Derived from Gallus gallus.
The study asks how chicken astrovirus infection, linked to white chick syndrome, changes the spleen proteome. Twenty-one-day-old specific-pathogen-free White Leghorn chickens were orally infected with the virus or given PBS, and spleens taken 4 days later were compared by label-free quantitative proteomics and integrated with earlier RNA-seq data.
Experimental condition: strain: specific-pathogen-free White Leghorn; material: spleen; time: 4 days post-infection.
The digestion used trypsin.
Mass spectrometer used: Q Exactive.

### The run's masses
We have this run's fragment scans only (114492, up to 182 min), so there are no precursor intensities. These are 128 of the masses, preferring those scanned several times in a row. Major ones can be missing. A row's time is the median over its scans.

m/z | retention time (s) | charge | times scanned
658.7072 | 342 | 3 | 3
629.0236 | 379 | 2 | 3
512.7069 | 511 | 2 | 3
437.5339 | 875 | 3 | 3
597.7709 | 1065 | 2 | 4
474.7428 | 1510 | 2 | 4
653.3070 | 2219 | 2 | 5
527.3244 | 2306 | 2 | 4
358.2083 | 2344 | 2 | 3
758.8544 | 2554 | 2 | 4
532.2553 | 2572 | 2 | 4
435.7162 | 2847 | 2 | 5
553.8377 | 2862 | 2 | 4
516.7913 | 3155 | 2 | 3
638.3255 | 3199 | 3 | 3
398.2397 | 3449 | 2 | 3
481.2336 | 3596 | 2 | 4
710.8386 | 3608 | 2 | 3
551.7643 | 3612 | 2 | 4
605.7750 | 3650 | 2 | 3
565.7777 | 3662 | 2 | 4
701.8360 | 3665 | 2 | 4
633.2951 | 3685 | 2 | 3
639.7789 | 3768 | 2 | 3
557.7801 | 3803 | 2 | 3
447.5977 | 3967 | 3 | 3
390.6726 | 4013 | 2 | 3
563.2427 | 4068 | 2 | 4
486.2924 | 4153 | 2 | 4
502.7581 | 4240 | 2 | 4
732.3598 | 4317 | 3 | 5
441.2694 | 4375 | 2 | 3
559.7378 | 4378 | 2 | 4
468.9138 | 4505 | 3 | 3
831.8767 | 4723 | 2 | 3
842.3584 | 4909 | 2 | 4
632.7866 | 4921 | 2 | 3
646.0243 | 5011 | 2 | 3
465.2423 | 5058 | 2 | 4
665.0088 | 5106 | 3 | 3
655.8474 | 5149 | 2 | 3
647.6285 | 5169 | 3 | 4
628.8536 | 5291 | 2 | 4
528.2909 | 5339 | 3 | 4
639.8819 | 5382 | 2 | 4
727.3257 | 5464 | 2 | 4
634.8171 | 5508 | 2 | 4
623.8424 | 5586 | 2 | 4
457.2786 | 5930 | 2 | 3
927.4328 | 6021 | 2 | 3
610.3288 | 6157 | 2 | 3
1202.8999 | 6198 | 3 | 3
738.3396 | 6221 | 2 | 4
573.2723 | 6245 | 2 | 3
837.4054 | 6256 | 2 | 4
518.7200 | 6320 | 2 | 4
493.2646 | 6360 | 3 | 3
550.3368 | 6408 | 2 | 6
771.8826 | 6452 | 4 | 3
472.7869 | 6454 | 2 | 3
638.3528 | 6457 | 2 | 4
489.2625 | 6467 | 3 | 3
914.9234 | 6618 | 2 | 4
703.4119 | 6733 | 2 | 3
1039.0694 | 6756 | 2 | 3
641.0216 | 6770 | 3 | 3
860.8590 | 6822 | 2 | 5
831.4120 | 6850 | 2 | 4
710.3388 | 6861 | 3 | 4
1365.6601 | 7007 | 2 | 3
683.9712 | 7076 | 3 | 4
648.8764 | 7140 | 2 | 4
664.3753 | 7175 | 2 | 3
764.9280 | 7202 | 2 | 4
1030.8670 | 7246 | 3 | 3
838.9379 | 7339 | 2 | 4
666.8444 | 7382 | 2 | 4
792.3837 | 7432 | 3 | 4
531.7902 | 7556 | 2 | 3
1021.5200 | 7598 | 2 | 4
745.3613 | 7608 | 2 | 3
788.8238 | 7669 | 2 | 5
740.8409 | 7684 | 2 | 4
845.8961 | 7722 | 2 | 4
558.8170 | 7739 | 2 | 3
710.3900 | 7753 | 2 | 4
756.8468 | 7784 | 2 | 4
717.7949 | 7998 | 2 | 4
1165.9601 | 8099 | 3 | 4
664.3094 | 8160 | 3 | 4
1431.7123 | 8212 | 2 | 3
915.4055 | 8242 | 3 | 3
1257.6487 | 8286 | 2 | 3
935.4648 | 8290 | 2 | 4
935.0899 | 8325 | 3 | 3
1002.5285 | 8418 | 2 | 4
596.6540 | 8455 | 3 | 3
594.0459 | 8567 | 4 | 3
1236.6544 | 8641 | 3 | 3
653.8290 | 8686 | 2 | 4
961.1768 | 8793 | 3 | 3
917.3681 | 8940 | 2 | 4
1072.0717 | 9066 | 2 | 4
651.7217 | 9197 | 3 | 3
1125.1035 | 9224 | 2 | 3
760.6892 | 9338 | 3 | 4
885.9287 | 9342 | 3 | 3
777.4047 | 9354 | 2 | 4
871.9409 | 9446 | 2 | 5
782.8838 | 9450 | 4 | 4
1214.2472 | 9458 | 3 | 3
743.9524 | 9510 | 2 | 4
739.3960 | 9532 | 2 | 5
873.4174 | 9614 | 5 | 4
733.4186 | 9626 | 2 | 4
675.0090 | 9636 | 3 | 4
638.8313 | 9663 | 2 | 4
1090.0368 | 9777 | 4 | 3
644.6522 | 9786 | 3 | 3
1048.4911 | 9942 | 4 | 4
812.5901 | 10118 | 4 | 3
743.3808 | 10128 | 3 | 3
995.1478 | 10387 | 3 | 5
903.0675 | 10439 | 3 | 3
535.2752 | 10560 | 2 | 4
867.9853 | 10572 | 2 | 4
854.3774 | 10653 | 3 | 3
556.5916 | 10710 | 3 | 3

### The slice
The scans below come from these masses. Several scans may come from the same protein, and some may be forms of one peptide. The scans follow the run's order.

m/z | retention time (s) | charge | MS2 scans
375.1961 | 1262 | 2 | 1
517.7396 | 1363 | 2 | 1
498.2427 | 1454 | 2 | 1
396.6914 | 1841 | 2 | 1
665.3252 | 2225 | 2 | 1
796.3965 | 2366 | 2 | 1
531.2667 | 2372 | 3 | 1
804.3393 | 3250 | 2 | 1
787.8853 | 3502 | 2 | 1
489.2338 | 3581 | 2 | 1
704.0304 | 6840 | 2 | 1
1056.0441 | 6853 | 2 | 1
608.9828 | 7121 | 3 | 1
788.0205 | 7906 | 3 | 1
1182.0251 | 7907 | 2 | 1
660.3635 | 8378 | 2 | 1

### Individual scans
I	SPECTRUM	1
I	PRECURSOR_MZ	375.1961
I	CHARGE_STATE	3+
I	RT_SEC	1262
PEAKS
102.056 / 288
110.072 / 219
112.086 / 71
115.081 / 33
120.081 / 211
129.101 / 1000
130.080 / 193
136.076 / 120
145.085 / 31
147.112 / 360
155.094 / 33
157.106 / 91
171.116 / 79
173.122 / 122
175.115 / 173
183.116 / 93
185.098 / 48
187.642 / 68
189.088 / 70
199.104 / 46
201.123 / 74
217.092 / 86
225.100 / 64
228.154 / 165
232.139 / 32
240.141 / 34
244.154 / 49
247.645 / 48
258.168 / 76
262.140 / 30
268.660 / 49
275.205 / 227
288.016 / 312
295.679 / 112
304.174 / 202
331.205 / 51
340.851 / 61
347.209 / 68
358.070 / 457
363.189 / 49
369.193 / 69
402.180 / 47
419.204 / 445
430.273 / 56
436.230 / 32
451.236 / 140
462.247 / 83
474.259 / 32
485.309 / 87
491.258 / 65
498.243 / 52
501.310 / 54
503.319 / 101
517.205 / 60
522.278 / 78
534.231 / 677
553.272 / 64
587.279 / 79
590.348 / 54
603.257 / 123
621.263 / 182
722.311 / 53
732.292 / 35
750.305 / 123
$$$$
Proposed sequence: RFDDSEVKK
Assignment confidence: 0.99
Runners-up: none found
Ions assigned:
129.101 y1-H2O
534.231 b4
419.204 b3
147.112 y1
102.056 E immonium
275.205 y2
120.081 F immonium
304.174 b2
621.263 b5
750.305 b6
603.257 b5-H2O
295.679 y5++
503.319 y4
485.309 y4-H2O
112.086 R-NH3 immonium
369.193 precursor-H2O+++
187.642 y3++
517.205 b4-NH3
590.348 y5
722.311 a6
402.180 b3-NH3
732.292 b6-H2O

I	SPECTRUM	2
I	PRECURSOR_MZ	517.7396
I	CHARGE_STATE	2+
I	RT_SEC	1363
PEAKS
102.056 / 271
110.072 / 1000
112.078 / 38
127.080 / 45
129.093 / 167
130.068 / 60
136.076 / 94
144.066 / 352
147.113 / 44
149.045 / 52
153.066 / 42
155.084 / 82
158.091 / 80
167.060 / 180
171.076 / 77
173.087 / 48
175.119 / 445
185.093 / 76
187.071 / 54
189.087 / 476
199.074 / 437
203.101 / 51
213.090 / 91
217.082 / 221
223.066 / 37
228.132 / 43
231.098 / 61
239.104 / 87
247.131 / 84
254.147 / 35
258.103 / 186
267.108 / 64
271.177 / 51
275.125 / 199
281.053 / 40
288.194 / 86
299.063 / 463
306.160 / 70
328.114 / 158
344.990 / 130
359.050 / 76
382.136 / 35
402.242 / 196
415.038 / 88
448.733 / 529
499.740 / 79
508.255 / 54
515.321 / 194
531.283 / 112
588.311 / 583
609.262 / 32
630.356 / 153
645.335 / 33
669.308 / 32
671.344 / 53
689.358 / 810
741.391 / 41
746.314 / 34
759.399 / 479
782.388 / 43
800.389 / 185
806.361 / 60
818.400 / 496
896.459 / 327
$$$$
Proposed sequence: DTETGENIR
Assignment confidence: 0.99
Runners-up: none found
Ions assigned:
689.358 y6
588.311 y5
818.400 y7
189.087 a2
175.119 y1
199.074 b2-H2O
102.056 E immonium
217.082 b2
402.242 y3
800.389 y7-H2O
328.114 b3-H2O
158.091 y1-NH3
671.344 y6-H2O
271.177 y2-NH3

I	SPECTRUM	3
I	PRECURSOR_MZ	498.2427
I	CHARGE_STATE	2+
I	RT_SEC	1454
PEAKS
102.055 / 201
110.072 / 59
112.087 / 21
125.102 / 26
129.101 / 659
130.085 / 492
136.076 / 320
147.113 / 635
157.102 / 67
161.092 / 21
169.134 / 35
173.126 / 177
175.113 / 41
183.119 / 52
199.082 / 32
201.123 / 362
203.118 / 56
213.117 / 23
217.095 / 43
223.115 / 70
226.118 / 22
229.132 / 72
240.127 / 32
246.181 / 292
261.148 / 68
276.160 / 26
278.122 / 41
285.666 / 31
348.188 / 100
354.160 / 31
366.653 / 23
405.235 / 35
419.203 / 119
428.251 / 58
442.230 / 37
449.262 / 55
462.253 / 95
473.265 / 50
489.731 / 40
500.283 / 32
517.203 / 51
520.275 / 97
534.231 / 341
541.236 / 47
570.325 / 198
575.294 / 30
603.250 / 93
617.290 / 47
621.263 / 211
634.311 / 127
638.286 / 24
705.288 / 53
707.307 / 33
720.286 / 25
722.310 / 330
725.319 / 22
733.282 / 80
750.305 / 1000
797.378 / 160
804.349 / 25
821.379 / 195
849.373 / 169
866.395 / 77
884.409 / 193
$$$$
Compared with scan 1, the neutral mass is about 128.10 Da lighter. The peaks in common include scan 1's b3, b4, b5, b6 and y1. Shifted by that mass: that scan's y5 to 462.253 (y4 here).
Proposed sequence: RFDDSEVK
Assignment confidence: 0.99
Runners-up: none found
Ions assigned:
750.305 b6
129.101 y1-H2O
147.113 y1
130.085 y1-NH3
534.231 b4
722.310 a6
246.181 y2
621.263 b5
102.055 E immonium
821.379 a7
849.373 b7
419.203 b3
462.253 y4
603.250 b5-H2O
733.282 b6-NH3
517.203 b4-NH3
489.731 precursor-NH3++
366.653 b6-H2O++
112.087 R-NH3 immonium
Likely co-fragmented peptide: STSHQPSPVPPTQK/3 at m/z 497.59, with b5 541.236, y5 570.325, b6 638.286, b7 725.319

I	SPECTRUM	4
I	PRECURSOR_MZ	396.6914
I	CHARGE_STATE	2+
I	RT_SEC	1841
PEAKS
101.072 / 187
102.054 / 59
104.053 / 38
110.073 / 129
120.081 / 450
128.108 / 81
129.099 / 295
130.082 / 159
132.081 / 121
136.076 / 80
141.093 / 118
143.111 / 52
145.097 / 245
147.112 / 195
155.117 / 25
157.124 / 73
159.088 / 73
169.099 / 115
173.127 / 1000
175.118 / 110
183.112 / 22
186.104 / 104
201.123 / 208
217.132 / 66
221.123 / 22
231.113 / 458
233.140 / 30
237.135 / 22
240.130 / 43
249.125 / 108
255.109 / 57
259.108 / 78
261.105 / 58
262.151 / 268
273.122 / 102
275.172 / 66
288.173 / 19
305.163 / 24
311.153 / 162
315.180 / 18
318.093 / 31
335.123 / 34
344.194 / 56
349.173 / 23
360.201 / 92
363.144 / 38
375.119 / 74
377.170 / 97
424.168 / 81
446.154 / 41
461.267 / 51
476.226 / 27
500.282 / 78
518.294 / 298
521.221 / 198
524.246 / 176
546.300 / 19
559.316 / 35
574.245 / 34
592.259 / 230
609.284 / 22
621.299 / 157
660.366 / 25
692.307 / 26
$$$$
Proposed sequence: TVAPC(+45.99)QK
Assignment confidence: 0.99
Runners-up: none found
Ions assigned:
173.127 a2
592.259 y5
201.123 b2
521.221 y4
147.112 y1
101.072 Q immonium
424.168 y3
375.119 internal PC(+45.99)Q
275.172 y2
446.154 internal APC(+45.99)Q
318.093 internal APC(+45.99)
183.112 b2-H2O

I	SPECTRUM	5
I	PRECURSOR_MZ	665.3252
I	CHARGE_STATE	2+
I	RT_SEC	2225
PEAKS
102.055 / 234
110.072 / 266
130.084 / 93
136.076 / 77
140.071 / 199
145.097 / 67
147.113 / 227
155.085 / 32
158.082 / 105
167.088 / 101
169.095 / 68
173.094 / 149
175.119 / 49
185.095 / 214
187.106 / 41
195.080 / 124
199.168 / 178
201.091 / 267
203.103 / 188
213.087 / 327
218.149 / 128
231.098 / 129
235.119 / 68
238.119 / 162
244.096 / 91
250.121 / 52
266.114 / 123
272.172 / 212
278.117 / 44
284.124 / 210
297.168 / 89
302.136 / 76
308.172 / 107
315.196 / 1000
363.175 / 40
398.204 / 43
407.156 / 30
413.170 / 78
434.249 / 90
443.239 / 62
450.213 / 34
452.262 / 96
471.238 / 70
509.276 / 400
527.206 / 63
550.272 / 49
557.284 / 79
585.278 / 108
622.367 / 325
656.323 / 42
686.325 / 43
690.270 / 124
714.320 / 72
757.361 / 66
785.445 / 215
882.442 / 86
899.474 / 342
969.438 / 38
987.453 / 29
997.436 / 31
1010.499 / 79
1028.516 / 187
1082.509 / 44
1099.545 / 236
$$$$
Proposed sequence: ETAENYLGHPAK
Assignment confidence: 0.99
Runners-up: none found
Ions assigned:
509.276 y5
899.474 y8
213.087 b2-H2O
622.367 y6
110.072 H immonium
1099.545 y10
102.055 a1
147.113 y1
284.124 b3-H2O
203.103 a2
1028.516 y9
173.094 internal TA
231.098 b2
218.149 y2
690.270 b6-H2O
308.172 internal LGH
452.262 y4
130.084 y1-NH3
434.249 y4-H2O
882.442 y8-NH3
1010.499 y9-H2O
413.170 b4-H2O
136.076 Y immonium
302.136 b3
471.238 internal YLGH
235.119 internal HP
169.095 internal PA
145.097 internal TA-CO
527.206 b5-H2O
550.272 y10++
656.323 precursor-H2O++
363.175 internal GHPA
997.436 b9-H2O
407.156 internal ENY

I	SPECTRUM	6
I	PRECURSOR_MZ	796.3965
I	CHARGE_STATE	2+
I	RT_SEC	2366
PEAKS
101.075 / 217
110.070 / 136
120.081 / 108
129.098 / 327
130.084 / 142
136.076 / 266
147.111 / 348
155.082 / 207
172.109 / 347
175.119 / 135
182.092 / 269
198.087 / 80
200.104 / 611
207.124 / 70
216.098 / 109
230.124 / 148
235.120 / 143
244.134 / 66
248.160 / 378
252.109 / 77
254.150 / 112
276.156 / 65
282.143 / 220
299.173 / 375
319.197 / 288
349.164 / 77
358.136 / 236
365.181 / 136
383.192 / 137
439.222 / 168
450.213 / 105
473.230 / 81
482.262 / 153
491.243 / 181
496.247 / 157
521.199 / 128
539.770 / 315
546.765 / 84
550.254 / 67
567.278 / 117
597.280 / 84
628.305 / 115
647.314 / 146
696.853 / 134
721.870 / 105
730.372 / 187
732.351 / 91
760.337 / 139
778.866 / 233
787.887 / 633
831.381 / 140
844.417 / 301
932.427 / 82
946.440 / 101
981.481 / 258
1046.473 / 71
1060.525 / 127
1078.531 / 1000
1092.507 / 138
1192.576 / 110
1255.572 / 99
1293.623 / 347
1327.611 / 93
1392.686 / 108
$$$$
Proposed sequence: QAVTNPHNTFYATK
Assignment confidence: 0.99
Runners-up: none found
Ions assigned:
1078.531 y9
787.887 precursor-NH3++
200.104 b2
248.160 y2
299.173 b3
147.111 y1
172.109 a2
1293.623 y11
539.770 y9++
844.417 y7
319.197 y3
182.092 b2-H2O
136.076 Y immonium
981.481 y8
282.143 b3-NH3
730.372 y6
491.243 y8++
496.247 b5-H2O
482.262 y4
647.314 y11++
235.120 internal PH
130.084 y1-NH3
760.337 internal PHNTFY
383.192 b4-NH3
110.070 H immonium
696.853 y12++
1060.525 y9-H2O
1192.576 y10
216.098 internal TN
120.081 F immonium
1392.686 y12
450.213 internal TNPH
946.440 b9-NH3
1327.611 b12-NH3
546.765 b10-H2O++
597.280 internal PHNTF
473.230 b9-H2O++
198.087 internal TN-H2O
349.164 internal NPH
252.109 internal HN
207.124 internal PH-CO

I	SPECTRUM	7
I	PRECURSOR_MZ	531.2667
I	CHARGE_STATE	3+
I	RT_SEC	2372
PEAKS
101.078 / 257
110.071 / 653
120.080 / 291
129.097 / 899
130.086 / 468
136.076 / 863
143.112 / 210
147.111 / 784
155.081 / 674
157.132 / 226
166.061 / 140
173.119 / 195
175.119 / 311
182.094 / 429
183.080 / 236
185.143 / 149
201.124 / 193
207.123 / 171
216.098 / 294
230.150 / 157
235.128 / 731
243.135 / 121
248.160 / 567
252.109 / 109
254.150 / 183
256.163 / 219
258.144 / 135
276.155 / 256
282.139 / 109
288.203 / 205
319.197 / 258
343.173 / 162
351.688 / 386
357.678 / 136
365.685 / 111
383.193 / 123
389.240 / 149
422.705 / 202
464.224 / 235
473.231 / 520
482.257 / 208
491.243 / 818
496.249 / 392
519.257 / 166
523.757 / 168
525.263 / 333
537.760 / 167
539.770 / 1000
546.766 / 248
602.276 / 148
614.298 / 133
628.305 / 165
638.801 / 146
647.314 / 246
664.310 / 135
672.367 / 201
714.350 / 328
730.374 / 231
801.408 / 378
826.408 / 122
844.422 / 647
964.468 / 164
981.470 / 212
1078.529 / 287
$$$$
Same neutral mass as scan 6, at another charge and at about the same time. Shared peaks include scan 6's y4, y6, y7, y8, y8++, y9, y9++ and y11++.
Proposed sequence: QAVTNPHNTFYATK
Assignment confidence: 0.99
Runners-up: none found
Ions assigned:
539.770 y9++
136.076 Y immonium
491.243 y8++
147.111 y1
110.071 H immonium
844.422 y7
248.160 y2
473.231 b9-H2O++
130.086 y1-NH3
182.094 b2-H2O
496.249 b5-H2O
525.263 precursor-H2O+++
714.350 b13-H2O++
216.098 internal TN
120.080 F immonium
1078.529 y9
319.197 y3
546.766 b10-H2O++
647.314 y11++
730.374 y6
981.470 y8
482.257 y4
422.705 b8-H2O++
201.124 internal VT
628.305 b11-H2O++
964.468 y8-NH3
230.150 y2-H2O
638.801 y11-NH3++
664.310 b12-NH3++
383.193 b4-NH3
826.408 y7-H2O
365.685 y6++
282.139 b3-NH3
252.109 internal HN

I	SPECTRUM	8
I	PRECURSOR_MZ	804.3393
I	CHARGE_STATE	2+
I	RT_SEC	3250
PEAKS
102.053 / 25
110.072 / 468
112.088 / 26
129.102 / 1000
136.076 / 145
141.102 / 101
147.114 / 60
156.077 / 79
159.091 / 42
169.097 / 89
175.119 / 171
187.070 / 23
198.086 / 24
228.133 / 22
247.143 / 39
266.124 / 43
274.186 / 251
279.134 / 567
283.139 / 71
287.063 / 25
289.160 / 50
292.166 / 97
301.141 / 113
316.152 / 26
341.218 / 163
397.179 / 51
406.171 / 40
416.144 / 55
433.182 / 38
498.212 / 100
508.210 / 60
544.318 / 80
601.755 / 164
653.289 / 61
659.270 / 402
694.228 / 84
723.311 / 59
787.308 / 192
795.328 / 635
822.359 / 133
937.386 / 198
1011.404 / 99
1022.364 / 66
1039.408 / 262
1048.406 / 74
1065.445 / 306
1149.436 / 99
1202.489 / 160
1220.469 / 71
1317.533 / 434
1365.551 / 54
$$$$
Proposed sequence: QNYHQDC(+45.99)EAAINR
Assignment confidence: 0.99
Runners-up: none found
Ions assigned:
795.328 precursor-H2O++
110.072 H immonium
1065.445 y9
937.386 y8
175.119 y1
601.755 y10++
136.076 Y immonium
822.359 y7
544.318 y5
1048.406 y9-NH3
289.160 y2
406.171 b3
112.088 R-NH3 immonium

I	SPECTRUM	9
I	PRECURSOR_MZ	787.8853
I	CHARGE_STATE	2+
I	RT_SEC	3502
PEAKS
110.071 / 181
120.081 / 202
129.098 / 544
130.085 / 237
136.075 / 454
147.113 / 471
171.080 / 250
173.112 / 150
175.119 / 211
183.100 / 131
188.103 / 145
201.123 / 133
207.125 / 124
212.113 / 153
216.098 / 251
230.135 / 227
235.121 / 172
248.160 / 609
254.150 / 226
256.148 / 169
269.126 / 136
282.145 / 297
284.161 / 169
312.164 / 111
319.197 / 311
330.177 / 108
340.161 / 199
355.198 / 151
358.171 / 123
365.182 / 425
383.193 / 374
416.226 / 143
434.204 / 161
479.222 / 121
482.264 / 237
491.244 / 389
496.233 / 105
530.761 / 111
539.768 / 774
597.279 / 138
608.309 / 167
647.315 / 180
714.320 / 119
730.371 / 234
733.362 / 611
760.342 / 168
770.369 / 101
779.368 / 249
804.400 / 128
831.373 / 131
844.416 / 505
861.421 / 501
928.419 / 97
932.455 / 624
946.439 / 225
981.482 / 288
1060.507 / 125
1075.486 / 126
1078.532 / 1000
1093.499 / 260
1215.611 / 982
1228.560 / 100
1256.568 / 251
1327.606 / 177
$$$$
Compared with scan 7, the neutral mass is about 17.02 Da lighter. The peaks in common include that scan's y4, y6, y7, y8, y8++, y9, y9++ and y11++.
Proposed sequence: (-17.03)-QAVTNPHNTFYATK
Assignment confidence: 0.99
Runners-up: none found
Ions assigned:
1078.532 y9
539.768 y9++
248.160 y2
844.416 y7
147.113 y1
136.075 Y immonium
365.182 b4-H2O
491.244 y8++
383.193 b4
319.197 y3
282.145 b3
981.482 y8
1093.499 b10
216.098 internal TN
1256.568 b11
779.368 precursor-NH3++
482.264 y4
130.085 y1-NH3
730.371 y6
254.150 a3
946.439 b9
120.081 F immonium
110.071 H immonium
647.315 y11++
1327.606 b12
235.121 internal PH
760.342 internal PHNTFY
355.198 a4
188.103 internal TN-CO
597.279 internal PHNTF
201.123 internal VT
1075.486 b10-H2O
207.125 internal PH-CO
479.222 b5-H2O
714.320 b7-NH3
530.761 y9-H2O++
928.419 b9-H2O

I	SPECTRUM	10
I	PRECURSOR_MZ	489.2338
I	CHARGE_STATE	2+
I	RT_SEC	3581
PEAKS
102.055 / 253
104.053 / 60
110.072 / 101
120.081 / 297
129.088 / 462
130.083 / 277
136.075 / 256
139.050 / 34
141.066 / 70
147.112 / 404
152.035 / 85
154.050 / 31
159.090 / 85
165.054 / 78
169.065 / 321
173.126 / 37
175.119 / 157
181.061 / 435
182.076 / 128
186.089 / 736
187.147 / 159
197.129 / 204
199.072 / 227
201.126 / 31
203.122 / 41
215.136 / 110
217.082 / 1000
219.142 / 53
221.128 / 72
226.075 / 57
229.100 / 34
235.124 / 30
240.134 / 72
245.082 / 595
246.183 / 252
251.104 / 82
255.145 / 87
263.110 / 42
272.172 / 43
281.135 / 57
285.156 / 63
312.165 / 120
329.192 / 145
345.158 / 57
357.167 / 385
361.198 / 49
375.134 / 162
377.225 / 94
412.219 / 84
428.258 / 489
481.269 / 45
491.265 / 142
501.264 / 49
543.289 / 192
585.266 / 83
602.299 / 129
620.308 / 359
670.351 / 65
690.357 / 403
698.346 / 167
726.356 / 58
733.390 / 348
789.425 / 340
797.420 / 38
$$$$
Proposed sequence: DEIENMVK
Assignment confidence: 0.99
Runners-up: none found
Ions assigned:
217.082 a2
147.112 y1
620.308 y5
733.390 y6
102.055 E immonium
246.183 y2
375.134 internal ENM
491.265 y4
602.299 y5-H2O
377.225 y3
104.053 M immonium
345.158 internal NMV

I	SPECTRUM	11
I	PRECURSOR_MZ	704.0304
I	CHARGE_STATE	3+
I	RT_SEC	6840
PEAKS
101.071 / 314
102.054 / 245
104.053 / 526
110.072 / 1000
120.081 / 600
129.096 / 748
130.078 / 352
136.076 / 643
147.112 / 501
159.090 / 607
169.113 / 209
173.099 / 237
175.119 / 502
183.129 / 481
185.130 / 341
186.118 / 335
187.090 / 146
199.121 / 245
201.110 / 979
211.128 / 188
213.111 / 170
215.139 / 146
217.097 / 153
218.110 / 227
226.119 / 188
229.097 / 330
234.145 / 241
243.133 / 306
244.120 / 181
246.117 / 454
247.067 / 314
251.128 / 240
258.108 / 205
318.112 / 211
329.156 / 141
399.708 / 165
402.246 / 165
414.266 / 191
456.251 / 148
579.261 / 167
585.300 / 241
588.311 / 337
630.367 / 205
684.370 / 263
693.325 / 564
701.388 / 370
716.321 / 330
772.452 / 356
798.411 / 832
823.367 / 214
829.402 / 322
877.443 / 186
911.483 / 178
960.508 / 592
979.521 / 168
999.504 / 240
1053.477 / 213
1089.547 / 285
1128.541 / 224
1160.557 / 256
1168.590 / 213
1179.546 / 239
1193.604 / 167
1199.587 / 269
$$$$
Proposed sequence: ERVEAVNLAEGIIHDTESK
Assignment confidence: 0.99
Runners-up: none found
Ions assigned:
110.072 H immonium
798.411 b7
147.112 y1
716.321 y6
829.402 y7
1199.587 y11
684.370 b6
102.054 a1
585.300 b5
234.145 y2
999.504 y9
1128.541 y10
1168.590 b11
258.108 internal AEG
911.483 b8
579.261 y5
399.708 b7++
456.251 b8++
Likely co-fragmented peptide: MDAEGMALWVQR/2 at m/z 703.83, with y1 175.119, b3 318.112, y3 402.246, y8 960.508, y9 1089.547

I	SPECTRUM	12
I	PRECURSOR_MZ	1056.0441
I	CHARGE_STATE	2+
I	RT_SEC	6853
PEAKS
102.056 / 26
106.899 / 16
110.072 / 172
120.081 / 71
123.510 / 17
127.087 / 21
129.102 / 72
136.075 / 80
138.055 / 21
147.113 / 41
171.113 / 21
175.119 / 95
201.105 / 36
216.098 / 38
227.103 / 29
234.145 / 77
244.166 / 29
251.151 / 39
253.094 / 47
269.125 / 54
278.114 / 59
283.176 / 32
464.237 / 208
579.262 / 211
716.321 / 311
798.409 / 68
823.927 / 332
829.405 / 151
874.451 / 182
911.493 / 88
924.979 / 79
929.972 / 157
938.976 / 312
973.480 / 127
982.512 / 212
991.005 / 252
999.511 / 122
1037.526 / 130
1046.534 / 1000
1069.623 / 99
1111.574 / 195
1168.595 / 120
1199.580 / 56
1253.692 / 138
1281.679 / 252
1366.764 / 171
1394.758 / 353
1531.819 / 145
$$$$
Proposed sequence: ERVEAVNLAEGIIHDTESK at M+1
Assignment confidence: 0.98
Runners-up: none found
Ions assigned:
1046.534 precursor-H2O++
1394.758 b13
823.927 b15++
938.976 b17++
716.321 y6
1281.679 b12
579.262 y5
464.237 y4
1111.574 b10
874.451 b16++
110.072 H immonium
1366.764 a13
929.972 b17-H2O++
829.405 y7
1531.819 b14
1253.692 a12
973.480 b18-H2O++
999.511 y9
1168.595 b11
911.493 b8
234.145 y2
129.102 y1-H2O
798.409 b7
1199.580 y11
269.125 b2-NH3
253.094 internal HD
147.113 y1
251.151 internal IH
102.056 a1
171.113 internal AV

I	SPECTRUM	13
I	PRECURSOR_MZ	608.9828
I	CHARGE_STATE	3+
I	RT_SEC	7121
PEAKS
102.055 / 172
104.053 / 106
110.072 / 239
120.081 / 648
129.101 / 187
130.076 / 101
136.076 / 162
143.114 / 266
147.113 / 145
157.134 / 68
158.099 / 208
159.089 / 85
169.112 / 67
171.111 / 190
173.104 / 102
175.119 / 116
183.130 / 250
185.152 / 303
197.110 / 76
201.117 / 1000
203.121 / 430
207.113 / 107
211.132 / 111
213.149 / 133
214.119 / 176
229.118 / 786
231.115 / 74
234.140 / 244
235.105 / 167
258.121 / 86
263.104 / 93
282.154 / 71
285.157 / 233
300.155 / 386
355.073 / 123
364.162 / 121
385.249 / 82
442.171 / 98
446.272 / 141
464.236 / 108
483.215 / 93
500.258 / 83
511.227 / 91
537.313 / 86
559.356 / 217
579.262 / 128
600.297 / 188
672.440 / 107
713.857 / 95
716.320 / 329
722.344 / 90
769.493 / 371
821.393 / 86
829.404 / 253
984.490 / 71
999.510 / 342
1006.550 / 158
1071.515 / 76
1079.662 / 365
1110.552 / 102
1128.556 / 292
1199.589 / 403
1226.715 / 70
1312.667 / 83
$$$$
Relative to scan 11, this peptide measures about 285.14 Da lighter. Shared peaks include that scan's y1, y5, y6, y7, y9, y10 and y11. Moved by the same mass: that scan's b5 to 300.155 (b3 here).
Proposed sequence: VEAVNLAEGIIHDTESK
Assignment confidence: 0.99
Runners-up: none found
Ions assigned:
229.118 b2
1199.589 y11
300.155 b3
999.510 y9
716.320 y6
1128.556 y10
829.404 y7
110.072 H immonium
285.157 internal AVN
600.297 y11++
129.101 y1-H2O
102.055 E immonium
147.113 y1
579.262 y5
464.236 y4
713.857 y13++
1312.667 y12
500.258 y9++

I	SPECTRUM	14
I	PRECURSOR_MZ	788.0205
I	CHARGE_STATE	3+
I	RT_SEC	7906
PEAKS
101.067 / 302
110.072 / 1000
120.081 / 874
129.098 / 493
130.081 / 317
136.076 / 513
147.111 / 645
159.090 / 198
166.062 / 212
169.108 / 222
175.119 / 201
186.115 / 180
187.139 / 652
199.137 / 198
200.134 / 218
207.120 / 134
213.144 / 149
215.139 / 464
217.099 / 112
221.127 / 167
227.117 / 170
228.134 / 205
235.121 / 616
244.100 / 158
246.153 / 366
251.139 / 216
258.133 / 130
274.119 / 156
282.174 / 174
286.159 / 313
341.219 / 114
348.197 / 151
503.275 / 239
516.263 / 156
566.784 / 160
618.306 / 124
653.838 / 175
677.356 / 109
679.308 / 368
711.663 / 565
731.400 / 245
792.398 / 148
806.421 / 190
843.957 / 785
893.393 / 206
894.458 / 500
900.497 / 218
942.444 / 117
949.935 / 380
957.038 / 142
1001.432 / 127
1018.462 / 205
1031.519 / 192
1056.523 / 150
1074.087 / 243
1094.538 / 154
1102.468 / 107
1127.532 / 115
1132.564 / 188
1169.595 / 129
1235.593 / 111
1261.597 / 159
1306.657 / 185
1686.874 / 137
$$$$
Proposed sequence: NDPHLC(+45.99)DFIETHYLDEQVK
Assignment confidence: 0.99
Runners-up: none found
Ions assigned:
110.072 H immonium
120.081 F immonium
147.111 y1
711.663 y17+++
136.076 Y immonium
894.458 y7
949.935 y15++
679.308 y16+++
731.400 y6
503.275 y4
893.393 y14++
1018.462 y16++
1031.519 y8
1132.564 y9
566.784 y9++
1261.597 y10
516.263 y8++
618.306 y5

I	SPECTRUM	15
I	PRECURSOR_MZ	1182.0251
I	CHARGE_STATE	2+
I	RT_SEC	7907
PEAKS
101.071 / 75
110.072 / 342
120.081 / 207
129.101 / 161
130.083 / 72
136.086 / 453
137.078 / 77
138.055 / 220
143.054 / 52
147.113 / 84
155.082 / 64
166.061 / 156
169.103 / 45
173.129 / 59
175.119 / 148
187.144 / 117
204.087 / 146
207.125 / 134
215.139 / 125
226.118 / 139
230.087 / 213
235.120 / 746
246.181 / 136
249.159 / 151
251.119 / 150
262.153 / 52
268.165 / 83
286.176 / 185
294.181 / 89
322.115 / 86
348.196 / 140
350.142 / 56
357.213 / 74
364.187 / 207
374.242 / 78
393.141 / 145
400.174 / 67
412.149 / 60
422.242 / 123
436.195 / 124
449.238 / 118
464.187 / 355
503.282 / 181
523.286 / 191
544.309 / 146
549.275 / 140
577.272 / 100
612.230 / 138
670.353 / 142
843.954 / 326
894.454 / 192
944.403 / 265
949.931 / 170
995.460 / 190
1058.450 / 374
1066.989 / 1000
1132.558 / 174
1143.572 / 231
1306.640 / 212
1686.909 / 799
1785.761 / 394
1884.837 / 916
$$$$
Proposed sequence: NDPHLC(+45.99)DFIETHYLDEQVK at M+1
Assignment confidence: 0.99
Runners-up: none found
Ions assigned:
1066.989 y17++
1785.761 y14
464.187 b4
110.072 H immonium
120.081 F immonium
894.454 y7
503.282 y4
1132.558 y9
949.931 y15++
129.101 y1-H2O
549.275 a5
246.181 y2
436.195 a4
577.272 b5
147.113 y1
374.242 y3
101.071 Q immonium
357.213 y3-NH3
350.142 internal DPH

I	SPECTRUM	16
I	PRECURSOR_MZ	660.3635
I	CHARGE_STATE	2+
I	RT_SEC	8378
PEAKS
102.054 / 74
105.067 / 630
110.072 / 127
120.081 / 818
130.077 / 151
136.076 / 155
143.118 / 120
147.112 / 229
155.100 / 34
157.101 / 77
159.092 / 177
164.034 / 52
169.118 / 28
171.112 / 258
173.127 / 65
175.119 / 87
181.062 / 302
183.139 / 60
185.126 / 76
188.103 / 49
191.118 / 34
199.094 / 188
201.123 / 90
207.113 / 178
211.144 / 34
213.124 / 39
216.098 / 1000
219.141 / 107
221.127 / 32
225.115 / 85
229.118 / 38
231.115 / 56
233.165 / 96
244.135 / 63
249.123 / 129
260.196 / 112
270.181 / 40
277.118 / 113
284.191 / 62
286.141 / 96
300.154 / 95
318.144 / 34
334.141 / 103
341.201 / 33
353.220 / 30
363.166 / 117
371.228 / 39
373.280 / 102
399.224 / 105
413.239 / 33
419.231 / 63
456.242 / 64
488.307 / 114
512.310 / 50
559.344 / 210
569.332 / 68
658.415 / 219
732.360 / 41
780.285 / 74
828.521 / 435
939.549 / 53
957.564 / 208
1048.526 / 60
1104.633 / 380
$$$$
Proposed sequence: SQFEGIVADLIK
Assignment confidence: 0.99
Runners-up: none found
Ions assigned:
216.098 b2
120.081 F immonium
828.521 y8
1104.633 y10
171.112 internal GI
147.112 y1
658.415 y6
559.344 y5
957.564 y9
249.123 internal FE-CO
143.118 internal GI-CO
363.166 b3
488.307 y4
277.118 internal FE
260.196 y2
399.224 internal EGIV
334.141 internal FEG
373.280 y3
286.141 internal VAD
300.154 internal EGI
201.123 internal DL-CO
102.054 E immonium
939.549 y9-H2O
188.103 a2
270.181 internal GIV
229.118 internal DL
413.239 internal ADLI

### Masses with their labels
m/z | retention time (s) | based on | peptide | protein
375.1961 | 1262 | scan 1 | RFDDSEVKK | HSPA9
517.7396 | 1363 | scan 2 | DTETGENIR | HSPA9
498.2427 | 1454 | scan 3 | RFDDSEVK | HSPA9
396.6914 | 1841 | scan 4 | TVAPC(+45.99)QK | HSPA9
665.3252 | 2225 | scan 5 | ETAENYLGHPAK | HSPA9
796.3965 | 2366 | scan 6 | QAVTNPHNTFYATK | HSPA9
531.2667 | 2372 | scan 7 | QAVTNPHNTFYATK | HSPA9
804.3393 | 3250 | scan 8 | QNYHQDC(+45.99)EAAINR | FTH
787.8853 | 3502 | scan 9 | (-17.03)-QAVTNPHNTFYATK | HSPA9
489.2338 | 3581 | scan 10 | DEIENMVK | HSPA9
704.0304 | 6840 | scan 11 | ERVEAVNLAEGIIHDTESK | HSPA9
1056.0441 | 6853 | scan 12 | ERVEAVNLAEGIIHDTESK at M+1 | HSPA9
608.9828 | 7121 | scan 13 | VEAVNLAEGIIHDTESK | HSPA9
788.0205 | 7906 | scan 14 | NDPHLC(+45.99)DFIETHYLDEQVK | FTH
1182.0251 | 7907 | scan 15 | NDPHLC(+45.99)DFIETHYLDEQVK at M+1 | FTH
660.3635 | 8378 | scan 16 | SQFEGIVADLIK | HSPA9

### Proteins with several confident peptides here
- Scans 1, 2, 3, 4, 5, 6, 7, 9, 10, 11, 12, 13 and 16: 10 peptides of Stress-70 protein, mitochondrial (HSPA9, Q5ZM98). These scans cover residues 110-123, 129-137, 178-189, 351-362, 364-370, 558-565, 579-597 and 628-636 of its 675 residues.
- Scans 8, 14 and 15: 2 peptides of Ferritin heavy chain (FTH, P08267). These scans cover residues 10-22 and 125-143 of its 180 residues.